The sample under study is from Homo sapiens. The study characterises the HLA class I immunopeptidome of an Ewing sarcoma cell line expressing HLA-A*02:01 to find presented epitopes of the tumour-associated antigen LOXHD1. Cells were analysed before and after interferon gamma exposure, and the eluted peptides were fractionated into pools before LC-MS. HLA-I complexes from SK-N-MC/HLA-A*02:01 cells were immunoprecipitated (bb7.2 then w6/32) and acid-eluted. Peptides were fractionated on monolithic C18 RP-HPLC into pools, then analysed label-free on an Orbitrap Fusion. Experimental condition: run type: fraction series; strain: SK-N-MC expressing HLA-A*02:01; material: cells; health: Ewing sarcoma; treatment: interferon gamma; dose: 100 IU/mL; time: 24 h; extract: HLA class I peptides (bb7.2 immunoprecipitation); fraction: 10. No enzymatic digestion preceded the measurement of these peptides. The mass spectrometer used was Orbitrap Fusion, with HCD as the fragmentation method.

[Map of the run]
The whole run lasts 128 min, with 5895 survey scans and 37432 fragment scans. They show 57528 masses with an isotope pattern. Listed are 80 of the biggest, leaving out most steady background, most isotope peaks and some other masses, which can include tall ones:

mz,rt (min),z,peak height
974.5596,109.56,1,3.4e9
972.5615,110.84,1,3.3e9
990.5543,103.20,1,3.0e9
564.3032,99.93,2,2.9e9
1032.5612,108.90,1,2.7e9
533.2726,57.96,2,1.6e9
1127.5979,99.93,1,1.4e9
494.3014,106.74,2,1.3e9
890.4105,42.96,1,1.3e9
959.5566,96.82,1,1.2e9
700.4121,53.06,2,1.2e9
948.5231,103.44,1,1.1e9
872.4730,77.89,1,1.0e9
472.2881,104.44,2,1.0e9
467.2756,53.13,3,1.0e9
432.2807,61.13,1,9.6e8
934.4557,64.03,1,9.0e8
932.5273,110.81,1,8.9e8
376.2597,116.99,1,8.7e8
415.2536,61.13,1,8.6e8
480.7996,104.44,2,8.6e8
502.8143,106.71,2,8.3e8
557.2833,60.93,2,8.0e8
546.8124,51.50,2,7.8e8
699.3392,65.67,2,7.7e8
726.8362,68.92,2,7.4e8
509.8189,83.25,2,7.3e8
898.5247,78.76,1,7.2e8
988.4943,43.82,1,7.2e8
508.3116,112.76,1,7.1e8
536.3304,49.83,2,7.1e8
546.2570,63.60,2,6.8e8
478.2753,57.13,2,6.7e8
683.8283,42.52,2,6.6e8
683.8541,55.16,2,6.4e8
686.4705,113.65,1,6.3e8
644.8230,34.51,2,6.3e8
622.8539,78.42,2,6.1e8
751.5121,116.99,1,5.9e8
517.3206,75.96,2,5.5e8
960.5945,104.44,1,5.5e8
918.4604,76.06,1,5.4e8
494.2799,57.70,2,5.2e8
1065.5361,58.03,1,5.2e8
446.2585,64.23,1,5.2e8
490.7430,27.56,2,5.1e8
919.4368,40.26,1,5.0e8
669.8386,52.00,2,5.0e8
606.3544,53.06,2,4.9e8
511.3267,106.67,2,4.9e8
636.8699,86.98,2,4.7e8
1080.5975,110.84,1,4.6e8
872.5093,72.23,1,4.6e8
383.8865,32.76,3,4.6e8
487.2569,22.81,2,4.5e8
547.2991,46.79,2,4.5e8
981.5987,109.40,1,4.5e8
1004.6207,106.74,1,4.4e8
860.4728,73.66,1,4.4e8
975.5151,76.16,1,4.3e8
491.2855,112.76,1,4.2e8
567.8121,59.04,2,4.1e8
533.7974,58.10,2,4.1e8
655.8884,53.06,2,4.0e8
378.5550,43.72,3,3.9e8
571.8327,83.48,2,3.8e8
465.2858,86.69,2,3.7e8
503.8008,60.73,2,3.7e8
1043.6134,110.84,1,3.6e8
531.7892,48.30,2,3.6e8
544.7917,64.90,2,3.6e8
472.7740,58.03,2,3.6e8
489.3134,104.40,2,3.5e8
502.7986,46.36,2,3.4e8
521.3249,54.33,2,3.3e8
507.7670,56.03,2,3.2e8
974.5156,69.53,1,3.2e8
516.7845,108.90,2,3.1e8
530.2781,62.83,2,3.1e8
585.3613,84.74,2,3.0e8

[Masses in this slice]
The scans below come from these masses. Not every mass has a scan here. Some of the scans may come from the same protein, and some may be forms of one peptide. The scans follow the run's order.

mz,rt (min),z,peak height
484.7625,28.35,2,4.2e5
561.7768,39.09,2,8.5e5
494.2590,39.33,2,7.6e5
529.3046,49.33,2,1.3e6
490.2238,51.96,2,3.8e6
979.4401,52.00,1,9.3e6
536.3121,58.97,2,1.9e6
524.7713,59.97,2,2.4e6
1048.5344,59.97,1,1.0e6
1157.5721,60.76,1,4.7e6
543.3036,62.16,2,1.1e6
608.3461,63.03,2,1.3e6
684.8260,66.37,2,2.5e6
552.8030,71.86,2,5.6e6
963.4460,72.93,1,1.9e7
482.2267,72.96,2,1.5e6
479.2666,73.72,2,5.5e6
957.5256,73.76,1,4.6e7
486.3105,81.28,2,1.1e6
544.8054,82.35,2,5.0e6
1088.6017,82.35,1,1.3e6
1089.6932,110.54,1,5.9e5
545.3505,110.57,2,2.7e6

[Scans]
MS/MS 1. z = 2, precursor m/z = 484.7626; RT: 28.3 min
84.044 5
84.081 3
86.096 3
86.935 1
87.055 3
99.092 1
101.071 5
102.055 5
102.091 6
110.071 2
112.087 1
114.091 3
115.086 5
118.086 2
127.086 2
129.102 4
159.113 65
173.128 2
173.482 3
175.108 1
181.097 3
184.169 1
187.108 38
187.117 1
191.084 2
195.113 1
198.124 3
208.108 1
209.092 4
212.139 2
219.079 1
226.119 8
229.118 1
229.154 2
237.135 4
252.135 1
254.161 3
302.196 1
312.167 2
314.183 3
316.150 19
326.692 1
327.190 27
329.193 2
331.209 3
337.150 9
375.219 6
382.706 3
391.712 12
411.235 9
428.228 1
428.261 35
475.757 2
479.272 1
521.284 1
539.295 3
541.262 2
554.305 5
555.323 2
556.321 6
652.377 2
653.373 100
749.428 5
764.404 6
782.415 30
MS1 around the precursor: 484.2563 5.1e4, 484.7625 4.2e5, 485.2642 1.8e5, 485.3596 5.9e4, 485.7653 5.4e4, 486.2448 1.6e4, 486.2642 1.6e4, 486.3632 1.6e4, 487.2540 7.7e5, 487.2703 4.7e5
Fragment matches: 84.044: immonium E-H2O | 101.071: immonium Q | 102.055: immonium E | 112.087: immonium R-NH3 | 118.086: y1 | 159.113: a2 | 175.108: y2 | 187.108: b2 | 198.124: int(PQ-CO) | 226.119: int(PQ) | 229.118: int(VE) | 254.161: int(PR) | 314.183: y3-NH3 | 316.150: b3 | 327.190: y6++ | 331.209: y3 | 382.706: y7-H2O++ | 391.712: y7++ | 411.235: y4-NH3 | 428.261: y4 | 475.757: parent-H2O++ | 479.272: int(PQPR) | 539.295: y5-NH3 | 541.262: b5 | 556.321: y5 | 653.373: y6 | 764.404: y7-H2O | 782.415: y7
Possible sequences:
1. SVEPQPRGV, 99%

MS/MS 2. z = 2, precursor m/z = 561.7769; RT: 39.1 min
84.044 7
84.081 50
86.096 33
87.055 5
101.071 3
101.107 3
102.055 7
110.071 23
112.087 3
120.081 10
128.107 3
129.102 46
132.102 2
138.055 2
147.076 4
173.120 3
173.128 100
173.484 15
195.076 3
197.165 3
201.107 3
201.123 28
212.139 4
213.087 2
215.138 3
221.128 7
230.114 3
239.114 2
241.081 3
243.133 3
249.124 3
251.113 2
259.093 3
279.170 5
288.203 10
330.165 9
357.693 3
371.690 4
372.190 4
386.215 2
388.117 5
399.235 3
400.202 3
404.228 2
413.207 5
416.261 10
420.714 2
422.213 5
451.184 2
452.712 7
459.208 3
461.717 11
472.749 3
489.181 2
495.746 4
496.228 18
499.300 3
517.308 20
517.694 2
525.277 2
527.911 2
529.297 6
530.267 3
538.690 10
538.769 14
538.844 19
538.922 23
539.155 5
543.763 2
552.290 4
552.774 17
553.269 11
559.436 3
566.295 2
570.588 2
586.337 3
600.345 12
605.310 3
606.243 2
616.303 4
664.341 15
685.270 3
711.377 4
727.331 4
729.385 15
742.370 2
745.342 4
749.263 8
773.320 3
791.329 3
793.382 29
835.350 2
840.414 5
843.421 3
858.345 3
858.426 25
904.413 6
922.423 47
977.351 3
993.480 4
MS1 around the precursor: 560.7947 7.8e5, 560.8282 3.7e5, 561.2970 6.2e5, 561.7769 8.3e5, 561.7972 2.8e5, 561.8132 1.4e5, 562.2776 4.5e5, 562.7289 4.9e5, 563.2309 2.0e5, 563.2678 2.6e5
Fragment matches: 84.044: immonium E-H2O | 86.096: immonium L/I | 101.071: immonium Q | 102.055: immonium E | 112.087: immonium R-NH3 | 132.102: y1 | 173.128: a2 | 201.123: b2 | 215.138: int(LE-CO) | 230.114: int(TQ) | 241.081: int(EE-H2O) | 243.133: int(LE) | 259.093: int(EE) | 288.203: y2 | 330.165: b3 | 386.215: int(TQR) | 399.235: y3-NH3 | 416.261: y3 | 452.712: y7-H2O++ | 459.208: b4 | 461.717: y7++ | 496.228: b8++ | 499.300: y4-H2O | 517.308: y4 | 552.774: parent-H2O++ | 600.345: y5-CH4SO | 606.243: b5 | 664.341: y5 | 729.385: y6-CH4SO | 793.382: y6 | 835.350: b7 | 858.426: y7-CH4SO | 904.413: y7-H2O | 922.423: y7
Possible sequences:
1. SLEEM[Oxidation]TQRL, 99%

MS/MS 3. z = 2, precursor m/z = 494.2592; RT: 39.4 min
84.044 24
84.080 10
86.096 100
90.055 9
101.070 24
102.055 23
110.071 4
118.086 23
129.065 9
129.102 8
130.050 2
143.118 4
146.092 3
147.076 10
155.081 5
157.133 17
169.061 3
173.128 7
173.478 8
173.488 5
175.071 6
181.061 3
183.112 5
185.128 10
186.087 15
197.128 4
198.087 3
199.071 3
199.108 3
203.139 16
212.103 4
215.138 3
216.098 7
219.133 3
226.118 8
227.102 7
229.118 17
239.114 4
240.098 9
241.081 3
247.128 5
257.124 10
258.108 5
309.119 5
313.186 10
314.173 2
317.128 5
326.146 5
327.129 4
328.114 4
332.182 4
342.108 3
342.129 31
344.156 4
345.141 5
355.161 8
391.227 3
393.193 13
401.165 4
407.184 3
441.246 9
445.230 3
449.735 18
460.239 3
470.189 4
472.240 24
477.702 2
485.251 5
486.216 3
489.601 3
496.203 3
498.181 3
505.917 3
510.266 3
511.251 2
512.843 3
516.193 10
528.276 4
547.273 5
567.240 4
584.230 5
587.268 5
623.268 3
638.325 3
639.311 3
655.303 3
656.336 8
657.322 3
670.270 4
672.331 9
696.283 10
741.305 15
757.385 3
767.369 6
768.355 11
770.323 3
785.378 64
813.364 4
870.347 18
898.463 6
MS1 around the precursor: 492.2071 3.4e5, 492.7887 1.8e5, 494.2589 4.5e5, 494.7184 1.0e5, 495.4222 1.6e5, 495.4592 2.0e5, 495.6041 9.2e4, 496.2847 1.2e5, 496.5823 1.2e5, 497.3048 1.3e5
Fragment matches: 84.044: immonium E-H2O | 86.096: immonium L/I | 90.055: y1 | 101.070: immonium Q | 102.055: immonium E | 157.133: a2 | 185.128: b2 | 203.139: y2 | 313.186: b3 | 314.173: y3-H2O | 326.146: int(QQS-H2O) | 327.129: int(SQE-H2O) | 332.182: y3 | 344.156: int(QQS) | 345.141: int(SQE) | 441.246: b4 | 460.239: y4 | 485.251: parent-H2O++ | 510.266: b5-H2O | 511.251: b5-NH3 | 528.276: b5 | 547.273: y5 | 638.325: b6-H2O | 639.311: b6-NH3 | 656.336: b6 | 657.322: y6-H2O | 757.385: a7 | 767.369: b7-H2O | 768.355: b7-NH3 | 785.378: b7 | 898.463: b8
Possible sequences:
1. ALQQSQELA, 99%

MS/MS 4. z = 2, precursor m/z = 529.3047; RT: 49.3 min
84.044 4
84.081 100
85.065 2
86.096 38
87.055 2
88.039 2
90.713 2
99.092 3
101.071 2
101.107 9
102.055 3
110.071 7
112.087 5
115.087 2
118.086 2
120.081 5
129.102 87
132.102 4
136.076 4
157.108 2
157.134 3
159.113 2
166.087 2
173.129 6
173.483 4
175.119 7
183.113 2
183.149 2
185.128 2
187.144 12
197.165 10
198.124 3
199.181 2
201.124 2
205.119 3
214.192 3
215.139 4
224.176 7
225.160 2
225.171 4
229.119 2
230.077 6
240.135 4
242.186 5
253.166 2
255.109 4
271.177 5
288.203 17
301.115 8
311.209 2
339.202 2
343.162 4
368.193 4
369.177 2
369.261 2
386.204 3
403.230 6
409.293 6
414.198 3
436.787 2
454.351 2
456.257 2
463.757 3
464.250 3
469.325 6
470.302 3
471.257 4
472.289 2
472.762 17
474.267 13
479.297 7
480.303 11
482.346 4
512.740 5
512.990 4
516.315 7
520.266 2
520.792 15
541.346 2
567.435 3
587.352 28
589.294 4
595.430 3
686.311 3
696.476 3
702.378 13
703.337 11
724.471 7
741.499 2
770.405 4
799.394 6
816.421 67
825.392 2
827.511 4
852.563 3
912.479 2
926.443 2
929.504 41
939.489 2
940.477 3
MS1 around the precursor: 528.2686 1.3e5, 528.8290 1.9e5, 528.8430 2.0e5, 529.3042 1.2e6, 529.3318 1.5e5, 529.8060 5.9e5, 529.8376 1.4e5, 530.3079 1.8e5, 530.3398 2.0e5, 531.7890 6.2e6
Fragment matches: 84.081: immonium K-NH3 | 86.096: immonium L/I | 87.055: immonium N | 88.039: immonium D | 101.107: a1 | 112.087: immonium R-NH3 | 132.102: y1 | 214.192: a2 | 224.176: b2-H2O | 225.160: b2-NH3 | 242.186: b2 | 271.177: y2-NH3 | 288.203: y2 | 301.115: int(NDA) | 339.202: b3-NH3 | 343.162: int(LND) | 386.204: y3-NH3 | 403.230: y3 | 414.198: int(LNDA) | 456.257: int(ALDR) | 463.757: b8++ | 471.257: b4 | 516.315: y4 | 520.792: parent-NH3++ | 587.352: y5 | 702.378: y6 | 770.405: b7 | 799.394: y7-NH3 | 816.421: y7 | 912.479: y8-NH3 | 929.504: y8
Possible sequences:
1. KLNDALDRL, 99%

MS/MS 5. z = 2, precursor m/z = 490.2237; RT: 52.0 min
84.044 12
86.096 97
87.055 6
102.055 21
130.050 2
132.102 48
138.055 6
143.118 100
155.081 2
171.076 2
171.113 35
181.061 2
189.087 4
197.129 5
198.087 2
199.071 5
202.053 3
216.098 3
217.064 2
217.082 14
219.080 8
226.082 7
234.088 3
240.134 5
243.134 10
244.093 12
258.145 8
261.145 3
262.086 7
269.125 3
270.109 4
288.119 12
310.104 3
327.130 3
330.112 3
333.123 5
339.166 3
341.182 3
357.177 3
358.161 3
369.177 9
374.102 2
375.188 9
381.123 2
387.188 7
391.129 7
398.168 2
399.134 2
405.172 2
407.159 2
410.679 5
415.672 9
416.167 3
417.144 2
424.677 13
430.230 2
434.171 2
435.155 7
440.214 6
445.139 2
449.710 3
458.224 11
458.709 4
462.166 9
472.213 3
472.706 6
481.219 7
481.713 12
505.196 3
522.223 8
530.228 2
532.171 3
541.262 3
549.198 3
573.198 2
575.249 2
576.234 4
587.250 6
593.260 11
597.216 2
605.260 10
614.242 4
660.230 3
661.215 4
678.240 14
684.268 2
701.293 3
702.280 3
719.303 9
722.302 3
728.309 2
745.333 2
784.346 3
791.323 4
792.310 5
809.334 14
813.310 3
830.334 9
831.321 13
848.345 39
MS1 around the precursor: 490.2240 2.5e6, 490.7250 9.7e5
Fragment matches: 84.044: immonium E-H2O | 86.096: immonium L/I | 87.055: immonium N | 102.055: immonium E | 132.102: y1 | 143.118: a2 | 171.113: b2 | 189.087: int(SE-CO) | 199.071: int(SE-H2O) | 216.098: int(NE-CO) | 217.082: int(SE) | 219.080: int(AM[Oxidation]) | 226.082: int(NE-H2O) | 240.134: b3-H2O | 243.134: y2-H2O | 244.093: int(NE) | 258.145: b3 | 261.145: y2 | 262.086: int(M[Oxidation]N) | 270.109: int(SEA-H2O) | 288.119: int(SEA) | 333.123: int(AM[Oxidation]N) | 357.177: y3-H2O | 358.161: y3-NH3 | 369.177: b4-H2O | 375.188: y3 | 387.188: b4 | 391.129: int(M[Oxidation]NE) | 430.230: a5 | 435.155: int(SEAM[Oxidation]) | 440.214: b5-H2O | 458.224: b5 | 462.166: int(EAM[Oxidation]N) | 481.219: parent-H2O++ | 481.713: parent-NH3++ | 505.196: y4-NH3 | 522.223: y4 | 541.262: b6-CH4SO | 575.249: y5-H2O | 576.234: y5-NH3 | 587.250: b6-H2O | 593.260: y5 | 605.260: b6 | 701.293: b7-H2O | 702.280: b7-NH3 | 719.303: b7 | 722.302: y6 | 745.333: y7-CH4SO | 784.346: b8-CH4SO | 791.323: y7-H2O | 792.310: y7-NH3 | 809.334: y7 | 830.334: b8-H2O | 831.321: b8-NH3 | 848.345: b8
Possible sequences:
1. GLSEAM[Oxidation]NEL, 99%

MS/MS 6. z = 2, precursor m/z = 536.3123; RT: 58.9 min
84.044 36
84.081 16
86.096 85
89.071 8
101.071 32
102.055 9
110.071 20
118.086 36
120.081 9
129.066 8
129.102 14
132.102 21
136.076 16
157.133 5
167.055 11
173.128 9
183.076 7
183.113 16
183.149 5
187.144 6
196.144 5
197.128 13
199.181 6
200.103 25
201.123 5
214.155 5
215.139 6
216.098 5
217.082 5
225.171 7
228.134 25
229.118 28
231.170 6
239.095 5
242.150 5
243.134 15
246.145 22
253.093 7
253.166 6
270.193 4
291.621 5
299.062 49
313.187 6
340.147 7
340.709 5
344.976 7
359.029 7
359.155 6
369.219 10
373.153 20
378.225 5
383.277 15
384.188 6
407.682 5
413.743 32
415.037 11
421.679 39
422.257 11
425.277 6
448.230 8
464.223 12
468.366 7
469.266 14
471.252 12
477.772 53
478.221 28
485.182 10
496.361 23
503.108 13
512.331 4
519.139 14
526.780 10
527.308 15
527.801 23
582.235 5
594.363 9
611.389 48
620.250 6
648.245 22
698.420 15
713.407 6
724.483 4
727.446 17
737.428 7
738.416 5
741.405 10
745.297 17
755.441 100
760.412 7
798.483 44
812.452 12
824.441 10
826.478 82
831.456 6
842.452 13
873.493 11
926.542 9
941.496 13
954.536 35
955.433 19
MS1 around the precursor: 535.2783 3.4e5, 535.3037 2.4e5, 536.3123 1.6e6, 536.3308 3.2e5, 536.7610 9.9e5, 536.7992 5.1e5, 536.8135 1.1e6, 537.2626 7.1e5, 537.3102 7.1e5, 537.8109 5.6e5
Fragment matches: 84.044: immonium Q-NH3 | 86.096: immonium L/I | 101.071: immonium Q | 118.086: y1 | 129.066: int(GA) | 200.103: int(AQ) | 216.098: int(SGA) | 228.134: y2-H2O | 229.118: y2-NH3 | 246.145: y2 | 253.166: b2-NH3 | 270.193: b2 | 340.709: b6-H2O++ | 369.219: b7-H2O++ | 378.225: b7++ | 383.277: b3 | 413.743: b8++ | 468.366: a4 | 477.772: b9++ | 496.361: b4 | 527.308: parent-H2O++ | 527.801: parent-NH3++ | 594.363: b5-NH3 | 611.389: b5 | 698.420: b6 | 727.446: a7 | 737.428: b7-H2O | 738.416: b7-NH3 | 755.441: b7 | 798.483: a8 | 826.478: b8 | 926.542: a9 | 954.536: b9
Possible sequences:
1. RLLLDSGAQV, 99%
Probably co-isolated: TMHDYPPLV, charge 2, m/z 536.76; its peaks: 231.170: y2 | 425.277: y4 | 485.182: b4 | 648.245: b5 | 745.297: b6 | 955.433: b8

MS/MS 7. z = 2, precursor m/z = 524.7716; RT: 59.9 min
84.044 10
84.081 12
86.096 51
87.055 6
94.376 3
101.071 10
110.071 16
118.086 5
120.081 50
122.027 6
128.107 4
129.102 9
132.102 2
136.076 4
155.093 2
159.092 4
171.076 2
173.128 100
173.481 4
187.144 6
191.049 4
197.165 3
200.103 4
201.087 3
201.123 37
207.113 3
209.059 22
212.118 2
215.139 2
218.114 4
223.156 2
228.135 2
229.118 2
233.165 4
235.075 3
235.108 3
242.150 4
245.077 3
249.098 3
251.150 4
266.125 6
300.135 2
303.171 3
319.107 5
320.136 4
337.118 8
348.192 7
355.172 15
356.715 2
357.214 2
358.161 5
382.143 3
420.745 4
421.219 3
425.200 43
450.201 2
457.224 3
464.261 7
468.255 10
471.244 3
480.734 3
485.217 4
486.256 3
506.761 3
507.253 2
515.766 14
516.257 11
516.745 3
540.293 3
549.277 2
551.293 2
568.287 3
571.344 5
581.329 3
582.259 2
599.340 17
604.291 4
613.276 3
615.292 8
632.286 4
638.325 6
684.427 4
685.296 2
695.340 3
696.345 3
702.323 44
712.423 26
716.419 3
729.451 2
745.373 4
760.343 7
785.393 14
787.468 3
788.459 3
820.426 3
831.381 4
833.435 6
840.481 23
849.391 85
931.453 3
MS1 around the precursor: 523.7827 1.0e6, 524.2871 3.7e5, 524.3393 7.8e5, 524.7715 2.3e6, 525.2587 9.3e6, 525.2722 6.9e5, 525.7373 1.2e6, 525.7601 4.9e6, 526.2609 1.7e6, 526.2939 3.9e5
Fragment matches: 84.044: immonium E-H2O | 84.081: immonium K-NH3 | 86.096: immonium L/I | 101.071: immonium Q | 122.027: y1 | 191.049: y2-H2O | 209.059: y2 | 319.107: y3-H2O | 337.118: y3 | 356.715: b6++ | 357.214: b3 | 358.161: int(LDE) | 420.745: b7++ | 450.201: y4 | 464.261: b8++ | 471.244: int(LDEL) | 486.256: b4 | 515.766: parent-H2O++ | 516.257: parent-NH3++ | 571.344: a5 | 581.329: b5-H2O | 599.340: b5 | 684.427: a6 | 712.423: b6 | 840.481: b7
Possible sequences:
1. KLDELIQSC, 99%
Probably co-isolated: SLFSM[Oxidation]LHQA, charge 2, m/z 525.26; its peaks: 201.123: b2 | 218.114: y2 | 348.192: b3 | 355.172: y3 | 468.255: y4 | 582.259: b5 | 615.292: y5 | 695.340: b6 | 702.323: y6 | 849.391: y7

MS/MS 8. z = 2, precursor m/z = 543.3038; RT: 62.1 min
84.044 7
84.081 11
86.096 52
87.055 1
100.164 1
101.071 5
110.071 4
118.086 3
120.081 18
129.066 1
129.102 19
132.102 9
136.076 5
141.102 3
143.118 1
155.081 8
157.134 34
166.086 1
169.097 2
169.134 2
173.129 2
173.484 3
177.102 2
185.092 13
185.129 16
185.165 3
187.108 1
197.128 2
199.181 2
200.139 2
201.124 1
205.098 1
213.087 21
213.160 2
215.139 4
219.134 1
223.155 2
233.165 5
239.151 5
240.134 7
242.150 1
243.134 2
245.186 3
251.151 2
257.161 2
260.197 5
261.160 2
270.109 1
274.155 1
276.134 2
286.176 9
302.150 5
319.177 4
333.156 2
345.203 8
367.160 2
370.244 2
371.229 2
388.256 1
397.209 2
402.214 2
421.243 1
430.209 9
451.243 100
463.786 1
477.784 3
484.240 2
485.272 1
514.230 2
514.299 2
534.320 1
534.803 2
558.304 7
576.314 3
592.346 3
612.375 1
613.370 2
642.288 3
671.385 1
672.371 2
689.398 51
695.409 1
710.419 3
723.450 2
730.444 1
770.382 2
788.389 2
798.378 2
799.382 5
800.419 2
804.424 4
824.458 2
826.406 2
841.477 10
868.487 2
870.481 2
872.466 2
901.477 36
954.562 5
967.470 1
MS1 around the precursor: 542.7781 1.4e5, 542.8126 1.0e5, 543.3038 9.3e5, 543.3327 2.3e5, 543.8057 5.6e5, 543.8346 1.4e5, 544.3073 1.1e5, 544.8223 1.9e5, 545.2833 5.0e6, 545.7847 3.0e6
Fragment matches: 84.044: immonium Q-NH3 | 84.081: immonium K-NH3 | 86.096: immonium L/I | 101.071: immonium Q | 120.081: immonium F | 132.102: y1 | 155.081: int(PG) | 157.134: a2 | 177.102: int(GF-CO) | 185.092: int(PD-CO) | 185.129: b2 | 205.098: int(GF) | 213.087: int(PD) | 257.161: int(QK) | 260.197: y2 | 270.109: int(DPG) | 276.134: int(FQ) | 302.150: int(PGF) | 333.156: int(GFQ) | 345.203: y6++ | 367.160: int(PDPG) | 370.244: y3-H2O | 371.229: y3-NH3 | 388.256: y3 | 397.209: b4 | 430.209: int(PGFQ) | 451.243: y8++ | 514.230: int(PDPGF) | 558.304: int(PGFQK) | 592.346: y5 | 642.288: int(PDPGFQ) | 672.371: y6-NH3 | 689.398: y6 | 804.424: y7 | 826.406: b8 | 901.477: y8
Possible sequences:
1. ALPDPGFQKI, 99%

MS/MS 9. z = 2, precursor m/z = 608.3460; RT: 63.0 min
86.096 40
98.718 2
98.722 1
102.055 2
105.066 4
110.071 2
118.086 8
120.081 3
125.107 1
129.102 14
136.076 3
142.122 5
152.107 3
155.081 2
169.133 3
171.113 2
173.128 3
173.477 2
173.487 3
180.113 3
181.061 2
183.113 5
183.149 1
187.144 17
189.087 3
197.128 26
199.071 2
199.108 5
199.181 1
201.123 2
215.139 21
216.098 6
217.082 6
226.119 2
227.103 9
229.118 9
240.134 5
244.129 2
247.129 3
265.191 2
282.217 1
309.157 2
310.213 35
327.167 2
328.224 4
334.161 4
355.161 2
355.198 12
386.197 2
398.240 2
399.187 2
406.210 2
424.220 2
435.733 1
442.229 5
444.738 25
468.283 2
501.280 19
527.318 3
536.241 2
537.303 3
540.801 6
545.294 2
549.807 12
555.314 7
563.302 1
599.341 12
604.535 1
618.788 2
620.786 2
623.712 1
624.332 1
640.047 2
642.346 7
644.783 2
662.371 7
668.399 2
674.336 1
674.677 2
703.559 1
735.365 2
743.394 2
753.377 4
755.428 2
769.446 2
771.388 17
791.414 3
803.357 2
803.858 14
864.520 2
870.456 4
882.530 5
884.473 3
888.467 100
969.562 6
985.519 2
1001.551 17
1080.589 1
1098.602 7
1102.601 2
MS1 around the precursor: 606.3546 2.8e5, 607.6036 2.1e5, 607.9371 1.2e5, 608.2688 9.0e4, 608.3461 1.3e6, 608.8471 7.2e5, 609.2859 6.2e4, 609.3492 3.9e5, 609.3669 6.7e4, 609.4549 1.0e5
Fragment matches: 86.096: immonium L/I | 102.055: immonium E | 118.086: y1 | 173.128: int(SL-CO) | 183.113: int(SL-H2O) | 187.144: a2 | 189.087: int(SE-CO) | 197.128: b2-H2O | 199.071: int(SE-H2O) | 199.108: int(PE-CO) | 201.123: int(SL) | 215.139: b2 | 217.082: int(SE) | 227.103: int(PE) | 229.118: y2-H2O | 247.129: y2 | 310.213: b3-H2O | 328.224: b3 | 334.161: y3 | 355.198: int(PEK) | 435.733: y8-H2O++ | 442.229: int(PEKS) | 444.738: y8++ | 468.283: int(LPEK) | 501.280: y9++ | 540.801: b10-H2O++ | 549.807: b10++ | 555.314: int(PEKSL) | 599.341: parent-H2O++ | 642.346: int(PEKSLS) | 662.371: y6 | 769.446: b7 | 791.414: y7 | 864.520: b8-H2O | 870.456: y8-H2O | 882.530: b8 | 888.467: y8 | 969.562: b9 | 1001.551: y9 | 1080.589: b10-H2O | 1098.602: b10 | 1102.601: y10
Possible sequences:
1. LTLPEKSLSEV, 99%

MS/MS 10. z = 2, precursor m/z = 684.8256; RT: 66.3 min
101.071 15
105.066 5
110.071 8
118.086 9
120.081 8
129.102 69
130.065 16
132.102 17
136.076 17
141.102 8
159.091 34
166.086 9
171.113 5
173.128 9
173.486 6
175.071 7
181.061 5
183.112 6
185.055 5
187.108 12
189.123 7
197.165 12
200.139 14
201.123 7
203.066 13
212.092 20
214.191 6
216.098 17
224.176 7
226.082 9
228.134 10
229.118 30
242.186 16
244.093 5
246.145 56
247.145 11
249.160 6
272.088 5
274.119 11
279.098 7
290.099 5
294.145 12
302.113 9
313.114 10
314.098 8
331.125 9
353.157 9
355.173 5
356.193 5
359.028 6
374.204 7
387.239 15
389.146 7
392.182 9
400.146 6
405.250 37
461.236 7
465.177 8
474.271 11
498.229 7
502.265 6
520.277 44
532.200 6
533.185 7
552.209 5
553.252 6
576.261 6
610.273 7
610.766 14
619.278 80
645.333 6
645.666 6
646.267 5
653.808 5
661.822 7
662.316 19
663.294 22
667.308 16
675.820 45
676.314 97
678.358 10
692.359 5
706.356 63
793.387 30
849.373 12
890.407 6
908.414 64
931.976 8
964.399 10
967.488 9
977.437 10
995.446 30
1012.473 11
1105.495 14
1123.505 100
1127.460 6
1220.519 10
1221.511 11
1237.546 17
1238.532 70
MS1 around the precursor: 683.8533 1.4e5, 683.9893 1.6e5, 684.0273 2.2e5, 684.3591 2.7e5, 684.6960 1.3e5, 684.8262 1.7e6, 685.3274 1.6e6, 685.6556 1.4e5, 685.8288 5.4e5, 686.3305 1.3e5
Fragment matches: 101.071: immonium Q | 132.102: y1 | 136.076: immonium Y | 159.091: immonium W | 175.071: int(SD-CO) | 185.055: int(SD-H2O) | 203.066: int(SD) | 214.191: a2 | 216.098: int(SQ) | 224.176: b2-H2O | 228.134: y2-H2O | 229.118: y2-NH3 | 242.186: b2 | 246.145: y2 | 272.088: int(SDS-H2O) | 274.119: int(WS) | 279.098: int(YD) | 290.099: int(SDS) | 302.113: int(DW) | 313.114: int(DSQ-H2O) | 331.125: int(DSQ) | 356.193: y3-H2O | 374.204: y3 | 387.239: b3-H2O | 389.146: int(DWS) | 392.182: int(LYD) | 405.250: b3 | 461.236: y4 | 465.177: int(YDW) | 498.229: b8++ | 502.265: b4-H2O | 520.277: b4 | 552.209: int(YDWS) | 553.252: b9-H2O++ | 576.261: y5 | 610.273: b10-H2O++ | 610.766: b10-NH3++ | 619.278: b10++ | 646.267: y6-NH3 | 663.294: y6 | 675.820: parent-H2O++ | 676.314: parent-NH3++ | 678.358: a5 | 706.356: b5 | 793.387: b6 | 849.373: y7 | 890.407: b7-H2O | 908.414: b7 | 964.399: y8 | 977.437: b8-H2O | 995.446: b8 | 1105.495: b9-H2O | 1123.505: b9 | 1127.460: y9 | 1220.519: b10-NH3 | 1237.546: b10
Possible sequences:
1. KLYDWSDSQNL, 99%

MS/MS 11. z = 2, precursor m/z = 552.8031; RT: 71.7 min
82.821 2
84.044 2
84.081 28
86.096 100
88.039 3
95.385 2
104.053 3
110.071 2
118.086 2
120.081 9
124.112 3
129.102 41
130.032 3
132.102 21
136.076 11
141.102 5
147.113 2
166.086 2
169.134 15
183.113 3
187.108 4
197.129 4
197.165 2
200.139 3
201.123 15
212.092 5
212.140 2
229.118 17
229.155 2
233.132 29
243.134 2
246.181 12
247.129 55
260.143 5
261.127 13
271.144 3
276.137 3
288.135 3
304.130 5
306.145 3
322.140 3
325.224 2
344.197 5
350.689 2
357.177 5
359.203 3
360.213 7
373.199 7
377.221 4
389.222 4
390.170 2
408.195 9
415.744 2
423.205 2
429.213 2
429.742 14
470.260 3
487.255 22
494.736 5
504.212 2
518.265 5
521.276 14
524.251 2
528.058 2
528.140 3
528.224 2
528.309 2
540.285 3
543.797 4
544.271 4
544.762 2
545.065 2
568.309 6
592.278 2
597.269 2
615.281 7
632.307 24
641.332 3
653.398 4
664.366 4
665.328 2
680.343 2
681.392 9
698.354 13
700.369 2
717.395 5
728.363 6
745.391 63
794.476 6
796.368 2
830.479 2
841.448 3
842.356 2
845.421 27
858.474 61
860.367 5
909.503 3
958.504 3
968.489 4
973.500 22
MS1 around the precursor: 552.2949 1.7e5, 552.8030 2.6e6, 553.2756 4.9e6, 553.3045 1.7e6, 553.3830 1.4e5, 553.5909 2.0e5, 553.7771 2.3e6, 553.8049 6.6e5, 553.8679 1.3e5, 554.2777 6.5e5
Fragment matches: 84.044: immonium E-H2O | 84.081: immonium K-NH3 | 86.096: immonium L/I | 88.039: immonium D | 104.053: immonium M | 132.102: y1 | 212.140: b2-CH4SO | 229.118: y2-H2O | 243.134: int(LE) | 247.129: y2 | 276.137: b2 | 325.224: b3-CH4SO | 357.177: int(LEN) | 360.213: y3 | 373.199: b6++ | 389.222: b3 | 390.170: int(M[Oxidation]LE) | 429.742: b7++ | 470.260: int(LENI) | 487.255: b8++ | 504.212: int(M[Oxidation]LEN) | 518.265: b4 | 543.797: parent-H2O++ | 568.309: b5-CH4SO | 615.281: b5-NH3 | 632.307: b5 | 681.392: b6-CH4SO | 717.395: a6 | 728.363: b6-NH3 | 745.391: b6 | 794.476: b7-CH4SO | 830.479: a7 | 841.448: b7-NH3 | 858.474: b7 | 909.503: b8-CH4SO | 973.500: b8
Possible sequences:
1. KM[Oxidation]LENIIDL, 99%
Probably co-isolated: M[Oxidation]LFGTYMKV, charge 2, m/z 553.28; its peaks: 118.086: y1 | 246.181: y2 | 261.127: b2 | 377.221: y3 | 408.195: b3 | 540.285: y4 | 641.332: y5 | 698.354: y6 | 845.421: y7 | 860.367: b7 | 958.504: y8

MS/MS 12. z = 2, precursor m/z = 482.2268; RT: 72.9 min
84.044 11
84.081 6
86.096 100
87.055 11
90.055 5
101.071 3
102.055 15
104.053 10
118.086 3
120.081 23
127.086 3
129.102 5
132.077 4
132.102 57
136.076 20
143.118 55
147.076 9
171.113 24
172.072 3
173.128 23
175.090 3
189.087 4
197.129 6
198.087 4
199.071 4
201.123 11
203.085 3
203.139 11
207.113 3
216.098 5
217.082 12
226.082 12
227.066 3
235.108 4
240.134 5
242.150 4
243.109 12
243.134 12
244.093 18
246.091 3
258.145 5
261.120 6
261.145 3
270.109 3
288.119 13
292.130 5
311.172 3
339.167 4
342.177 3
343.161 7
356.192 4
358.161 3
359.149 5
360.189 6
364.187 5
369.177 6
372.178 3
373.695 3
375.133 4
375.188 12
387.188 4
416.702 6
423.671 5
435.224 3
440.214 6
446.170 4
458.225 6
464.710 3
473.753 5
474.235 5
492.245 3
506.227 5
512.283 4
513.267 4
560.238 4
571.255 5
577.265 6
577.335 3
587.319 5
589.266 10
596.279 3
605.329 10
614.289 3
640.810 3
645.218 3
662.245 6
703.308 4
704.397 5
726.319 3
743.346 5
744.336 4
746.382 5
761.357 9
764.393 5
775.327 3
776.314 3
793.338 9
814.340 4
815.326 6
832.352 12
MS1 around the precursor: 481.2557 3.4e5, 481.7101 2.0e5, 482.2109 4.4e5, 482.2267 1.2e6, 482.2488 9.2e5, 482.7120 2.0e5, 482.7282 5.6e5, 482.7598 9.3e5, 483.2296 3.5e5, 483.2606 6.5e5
Against scan 5, this peptide measures about 15.99 Da lighter. Shared peaks include scan 5's b2, b3, b4, b5, y1, y2 and y3. Moved by the same mass: that scan's b6 to 589.266, b7 to 703.308, b8 to 832.352, y4 to 506.227, y5 to 577.265.
Fragment matches: 84.044: immonium E-H2O | 86.096: immonium L/I | 87.055: immonium N | 102.055: immonium E | 104.053: immonium M | 132.102: y1 | 143.118: a2 | 171.113: b2 | 175.090: int(AM-CO) | 189.087: int(SE-CO) | 199.071: int(SE-H2O) | 203.085: int(AM) | 216.098: int(NE-CO) | 217.082: int(SE) | 226.082: int(NE-H2O) | 240.134: b3-H2O | 243.134: y2-H2O | 244.093: int(NE) | 246.091: int(MN) | 258.145: b3 | 261.145: y2 | 270.109: int(SEA-H2O) | 288.119: int(SEA) | 358.161: y3-NH3 | 369.177: b4-H2O | 375.133: int(MNE) | 375.188: y3 | 387.188: b4 | 440.214: b5-H2O | 446.170: int(EAMN) | 458.225: b5 | 506.227: y4 | 560.238: y5-NH3 | 571.255: b6-H2O | 577.265: y5 | 589.266: b6 | 703.308: b7 | 775.327: y7-H2O | 776.314: y7-NH3 | 793.338: y7 | 814.340: b8-H2O | 815.326: b8-NH3 | 832.352: b8
Possible sequences:
1. GLSEAMNEL, 99%
Probably co-isolated: SLYAGLVNGA, charge 2, m/z 482.76; its peaks: 90.055: y1 | 147.076: y2 | 201.123: b2 | 261.120: y3 | 360.189: y4 | 364.187: b3 | 435.224: b4 | 492.245: b5 | 605.329: b6 | 704.397: b7 | 764.393: y8

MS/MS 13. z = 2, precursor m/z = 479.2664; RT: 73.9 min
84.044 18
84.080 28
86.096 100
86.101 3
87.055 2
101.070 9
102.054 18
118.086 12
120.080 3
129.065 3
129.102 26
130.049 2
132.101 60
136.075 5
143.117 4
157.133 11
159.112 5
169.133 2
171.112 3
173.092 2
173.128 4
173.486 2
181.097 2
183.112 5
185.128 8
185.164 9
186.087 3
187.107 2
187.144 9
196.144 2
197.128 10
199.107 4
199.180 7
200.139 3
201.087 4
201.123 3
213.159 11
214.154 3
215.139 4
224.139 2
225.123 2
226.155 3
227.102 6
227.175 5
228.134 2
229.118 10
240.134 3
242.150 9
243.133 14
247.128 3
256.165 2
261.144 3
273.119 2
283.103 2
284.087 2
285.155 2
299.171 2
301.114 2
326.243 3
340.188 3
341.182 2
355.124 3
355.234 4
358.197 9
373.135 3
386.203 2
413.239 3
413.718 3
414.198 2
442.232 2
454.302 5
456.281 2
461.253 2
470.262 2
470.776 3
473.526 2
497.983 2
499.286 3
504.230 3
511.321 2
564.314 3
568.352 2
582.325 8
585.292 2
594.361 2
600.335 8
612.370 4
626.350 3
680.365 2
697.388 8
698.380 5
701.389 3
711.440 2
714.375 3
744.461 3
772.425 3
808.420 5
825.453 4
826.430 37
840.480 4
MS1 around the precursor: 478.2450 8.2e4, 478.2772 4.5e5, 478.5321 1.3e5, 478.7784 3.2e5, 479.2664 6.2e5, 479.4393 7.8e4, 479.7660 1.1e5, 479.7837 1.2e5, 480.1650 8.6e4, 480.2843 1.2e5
Fragment matches: 84.044: immonium E-H2O | 86.096: immonium L/I | 101.070: immonium Q | 102.054: immonium E | 132.101: y1 | 173.092: int(AE-CO) | 185.164: a2 | 186.087: int(QG) | 199.180: int(LL-CO) | 201.087: int(AE) | 213.159: b2 | 214.154: int(LQ-CO) | 227.175: int(LL) | 242.150: int(LQ) | 243.133: y2-H2O | 261.144: y2 | 299.171: int(LQG) | 301.114: int(QGD) | 326.243: b3 | 355.234: int(LLQ) | 373.135: int(GDAE) | 414.198: int(LQGD) | 454.302: b4 | 470.262: parent-H2O++ | 504.230: y5 | 511.321: b5 | 626.350: b6 | 680.365: b7-NH3 | 697.388: b7 | 808.420: b8-H2O | 826.430: b8
Possible sequences:
1. VLLQGDAEL, 99%

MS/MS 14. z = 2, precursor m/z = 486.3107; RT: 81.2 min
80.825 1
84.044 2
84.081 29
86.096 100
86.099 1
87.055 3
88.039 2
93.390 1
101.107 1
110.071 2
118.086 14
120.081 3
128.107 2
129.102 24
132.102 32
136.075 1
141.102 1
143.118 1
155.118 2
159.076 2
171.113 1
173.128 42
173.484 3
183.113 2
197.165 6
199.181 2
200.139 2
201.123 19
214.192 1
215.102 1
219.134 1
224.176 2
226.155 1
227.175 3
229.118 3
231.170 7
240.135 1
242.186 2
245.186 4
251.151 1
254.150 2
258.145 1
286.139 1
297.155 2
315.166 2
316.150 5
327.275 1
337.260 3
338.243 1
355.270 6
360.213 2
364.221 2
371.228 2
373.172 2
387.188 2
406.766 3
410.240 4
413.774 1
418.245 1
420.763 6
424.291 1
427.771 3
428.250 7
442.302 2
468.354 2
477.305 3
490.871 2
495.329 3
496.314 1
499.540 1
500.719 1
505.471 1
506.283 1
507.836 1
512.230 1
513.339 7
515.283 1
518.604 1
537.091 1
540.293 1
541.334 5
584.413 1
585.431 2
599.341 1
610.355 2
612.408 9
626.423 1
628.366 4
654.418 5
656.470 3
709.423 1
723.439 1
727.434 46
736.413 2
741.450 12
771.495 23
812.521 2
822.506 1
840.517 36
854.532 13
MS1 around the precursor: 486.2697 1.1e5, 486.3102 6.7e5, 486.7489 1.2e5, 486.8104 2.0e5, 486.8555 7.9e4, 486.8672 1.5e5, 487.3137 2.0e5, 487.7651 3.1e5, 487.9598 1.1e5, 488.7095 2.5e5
Fragment matches: 84.081: immonium K-NH3 | 86.096: immonium L/I | 88.039: immonium D | 101.107: a1 | 132.102: y1 | 143.118: int(AV-CO) | 159.076: int(SA) | 171.113: int(AV) | 173.128: int(LS-CO) | 183.113: int(LS-H2O) | 201.123: int(LS) | 214.192: a2 | 215.102: int(VD) | 224.176: b2-H2O | 227.175: y2-H2O | 229.118: int(DI) | 240.135: int(SAV-H2O) | 242.186: b2 | 245.186: y2 | 258.145: int(SAV) | 286.139: int(AVD) | 327.275: a3 | 337.260: b3-H2O | 338.243: b3-NH3 | 355.270: b3 | 360.213: y3 | 364.221: b7++ | 371.228: int(LSAV) | 373.172: int(SAVD) | 420.763: b8++ | 424.291: b4-H2O | 442.302: b4 | 477.305: parent-H2O++ | 495.329: b5-H2O | 496.314: b5-NH3 | 513.339: b5 | 584.413: a6 | 599.341: y6-H2O | 612.408: b6 | 709.423: b7-H2O | 727.434: b7 | 812.521: a8 | 822.506: b8-H2O | 840.517: b8
Possible sequences:
1. KLLSAVDIL, 99%

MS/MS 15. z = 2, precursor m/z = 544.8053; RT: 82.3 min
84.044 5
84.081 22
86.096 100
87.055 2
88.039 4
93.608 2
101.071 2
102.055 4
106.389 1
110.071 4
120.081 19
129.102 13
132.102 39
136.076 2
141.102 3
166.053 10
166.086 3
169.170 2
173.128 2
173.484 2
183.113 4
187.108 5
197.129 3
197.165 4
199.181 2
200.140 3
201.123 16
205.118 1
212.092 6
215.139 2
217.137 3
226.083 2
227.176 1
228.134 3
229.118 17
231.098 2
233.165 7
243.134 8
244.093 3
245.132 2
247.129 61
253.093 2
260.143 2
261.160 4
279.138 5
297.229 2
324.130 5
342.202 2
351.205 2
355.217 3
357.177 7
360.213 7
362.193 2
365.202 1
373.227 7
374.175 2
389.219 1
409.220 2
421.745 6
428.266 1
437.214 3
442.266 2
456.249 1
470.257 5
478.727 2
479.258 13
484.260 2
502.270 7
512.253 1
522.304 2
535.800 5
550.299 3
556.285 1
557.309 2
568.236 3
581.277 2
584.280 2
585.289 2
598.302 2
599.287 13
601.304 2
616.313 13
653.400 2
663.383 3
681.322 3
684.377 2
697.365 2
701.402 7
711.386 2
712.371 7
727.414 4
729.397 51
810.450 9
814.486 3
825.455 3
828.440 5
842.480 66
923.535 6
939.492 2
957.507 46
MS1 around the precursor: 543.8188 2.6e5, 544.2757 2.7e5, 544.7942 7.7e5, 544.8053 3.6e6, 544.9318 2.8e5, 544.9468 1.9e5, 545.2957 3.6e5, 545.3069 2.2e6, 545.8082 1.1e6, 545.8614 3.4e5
Relative to scan 11, this peptide measures about 16.00 Da lighter. Shared peaks include scan 11's y1, y2 and y3. Shifted by that mass: scan 11's b2 to 260.143, b3 to 373.227, b4 to 502.270, b5 to 616.313, b6 to 729.397.
Fragment matches: 84.044: immonium E-H2O | 84.081: immonium K-NH3 | 86.096: immonium L/I | 87.055: immonium N | 88.039: immonium D | 102.055: immonium E | 132.102: y1 | 199.181: int(II-CO) | 200.140: int(NI-CO) | 215.139: int(LE-CO) | 217.137: int(ML-CO) | 226.083: int(EN-H2O) | 227.176: int(II) | 228.134: int(NI) | 229.118: y2-H2O | 243.134: int(LE) | 244.093: int(EN) | 245.132: int(ML) | 247.129: y2 | 260.143: b2 | 342.202: y3-H2O | 355.217: b3-H2O | 357.177: int(LEN) | 360.213: y3 | 365.202: b6++ | 373.227: b3 | 374.175: int(MLE) | 421.745: b7++ | 456.249: int(NIID) | 470.257: b8-H2O++ | 479.258: b8++ | 484.260: b4-H2O | 502.270: b4 | 535.800: parent-H2O++ | 598.302: b5-H2O | 599.287: b5-NH3 | 616.313: b5 | 701.402: a6 | 711.386: b6-H2O | 712.371: b6-NH3 | 729.397: b6 | 814.486: a7 | 825.455: b7-NH3 | 842.480: b7 | 939.492: b8-H2O | 957.507: b8
Possible sequences:
1. KMLENIIDL, 99%
Probably co-isolated: FLADHLLLM[Oxidation], charge 2, m/z 544.79; its peaks: 166.053: y1 | 261.160: b2 | 279.138: y2 | 584.280: b5 | 697.365: b6 | 810.450: b7 | 923.535: b8

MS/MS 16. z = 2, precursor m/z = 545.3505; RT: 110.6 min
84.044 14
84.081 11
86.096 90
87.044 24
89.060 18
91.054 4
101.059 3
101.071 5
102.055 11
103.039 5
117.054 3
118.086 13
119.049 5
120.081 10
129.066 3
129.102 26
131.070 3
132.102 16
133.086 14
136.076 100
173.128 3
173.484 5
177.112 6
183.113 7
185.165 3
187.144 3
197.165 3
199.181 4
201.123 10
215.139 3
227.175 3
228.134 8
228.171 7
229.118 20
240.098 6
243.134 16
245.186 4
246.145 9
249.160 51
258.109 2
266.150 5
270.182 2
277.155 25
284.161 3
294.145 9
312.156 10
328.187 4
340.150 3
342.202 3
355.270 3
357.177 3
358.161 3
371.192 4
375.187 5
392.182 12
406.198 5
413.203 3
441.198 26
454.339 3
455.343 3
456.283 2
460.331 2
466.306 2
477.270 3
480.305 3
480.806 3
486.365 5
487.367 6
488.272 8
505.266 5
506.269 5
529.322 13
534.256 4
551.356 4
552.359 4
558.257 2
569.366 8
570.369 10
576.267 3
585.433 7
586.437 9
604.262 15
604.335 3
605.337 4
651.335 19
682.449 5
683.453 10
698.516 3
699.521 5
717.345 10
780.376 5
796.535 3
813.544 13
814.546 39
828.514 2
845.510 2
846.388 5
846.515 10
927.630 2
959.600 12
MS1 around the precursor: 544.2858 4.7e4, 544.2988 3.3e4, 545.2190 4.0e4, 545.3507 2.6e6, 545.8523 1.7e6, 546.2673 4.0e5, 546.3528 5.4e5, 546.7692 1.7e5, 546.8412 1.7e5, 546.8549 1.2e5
Fragment matches: 84.081: immonium K-NH3 | 86.096: immonium L/I | 132.102: y1 | 136.076: immonium Y | 227.175: y2-H2O | 245.186: y2 | 249.160: a2 | 277.155: b2 | 328.187: int(DIV) | 342.202: int(LDI) | 355.270: int(KLL) | 392.182: b3 | 454.339: int(IVKL) | 456.283: int(DIVK) | 477.270: a4 | 486.365: y4 | 505.266: b4 | 585.433: y5 | 604.335: b5 | 698.516: y6 | 813.544: y7 | 845.510: b7
Possible sequences:
1. YLDIVKLLL, 99%

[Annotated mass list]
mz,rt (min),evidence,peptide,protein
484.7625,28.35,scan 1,SVEPQPRGV,ZSCAN29
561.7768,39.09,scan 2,SLEEM[Oxidation]TQRL,MACF1
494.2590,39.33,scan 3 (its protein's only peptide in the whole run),ALQQSQELA,TTC31 (rests on one peptide)
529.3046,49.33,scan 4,KLNDALDRL,MACF1 (or a close relative)
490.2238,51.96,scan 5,GLSEAM[Oxidation]NEL,NDC80
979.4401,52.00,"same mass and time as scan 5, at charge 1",GLSEAM[Oxidation]NEL,NDC80
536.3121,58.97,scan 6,RLLLDSGAQV,ANKHD1 (or a close relative)
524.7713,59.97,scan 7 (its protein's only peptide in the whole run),KLDELIQSC,E2F3 (rests on one peptide)
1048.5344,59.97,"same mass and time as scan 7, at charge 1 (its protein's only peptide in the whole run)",KLDELIQSC,E2F3 (rests on one peptide)
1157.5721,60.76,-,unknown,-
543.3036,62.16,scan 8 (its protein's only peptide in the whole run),ALPDPGFQKI,PARP12 (rests on one peptide)
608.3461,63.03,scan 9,LTLPEKSLSEV,ZSCAN29
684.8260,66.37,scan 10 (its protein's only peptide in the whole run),KLYDWSDSQNL,SLF1 (rests on one peptide)
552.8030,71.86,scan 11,KM[Oxidation]LENIIDL,PGM3
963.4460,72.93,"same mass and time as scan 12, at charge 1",GLSEAMNEL,NDC80
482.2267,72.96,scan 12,GLSEAMNEL,NDC80
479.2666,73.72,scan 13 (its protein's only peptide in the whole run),VLLQGDAEL,TRERF1 (rests on one peptide)
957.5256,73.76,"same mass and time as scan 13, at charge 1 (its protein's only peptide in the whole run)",VLLQGDAEL,TRERF1 (rests on one peptide)
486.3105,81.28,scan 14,KLLSAVDIL,WRN
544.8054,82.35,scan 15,KMLENIIDL,PGM3
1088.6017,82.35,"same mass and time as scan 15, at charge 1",KMLENIIDL,PGM3
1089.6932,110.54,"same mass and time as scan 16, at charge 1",YLDIVKLLL,ANKHD1
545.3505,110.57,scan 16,YLDIVKLLL,ANKHD1

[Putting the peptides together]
- Scans 1 and 9: 2 peptides of Zinc finger and SCAN domain-containing protein 29 (ZSCAN29, Q8IWY8). These scans cover residues 137-145 and 628-638 of its 852 residues.
- Scans 2 and 4: 2 peptides of Microtubule-actin cross-linking factor 1, isoforms 1/2/3/4/5 (MACF1, Q9UPN3). These scans cover residues 5009-5017 and 7009-7017 of its 7388 residues. 1 of the peptides could also come from a close relative.
- Scans 6 and 16: 2 peptides of Ankyrin repeat and KH domain-containing protein 1 (ANKHD1, Q8IWZ3). These scans cover residues 284-292 and 422-431 of its 2542 residues. 1 of the peptides could also come from a close relative.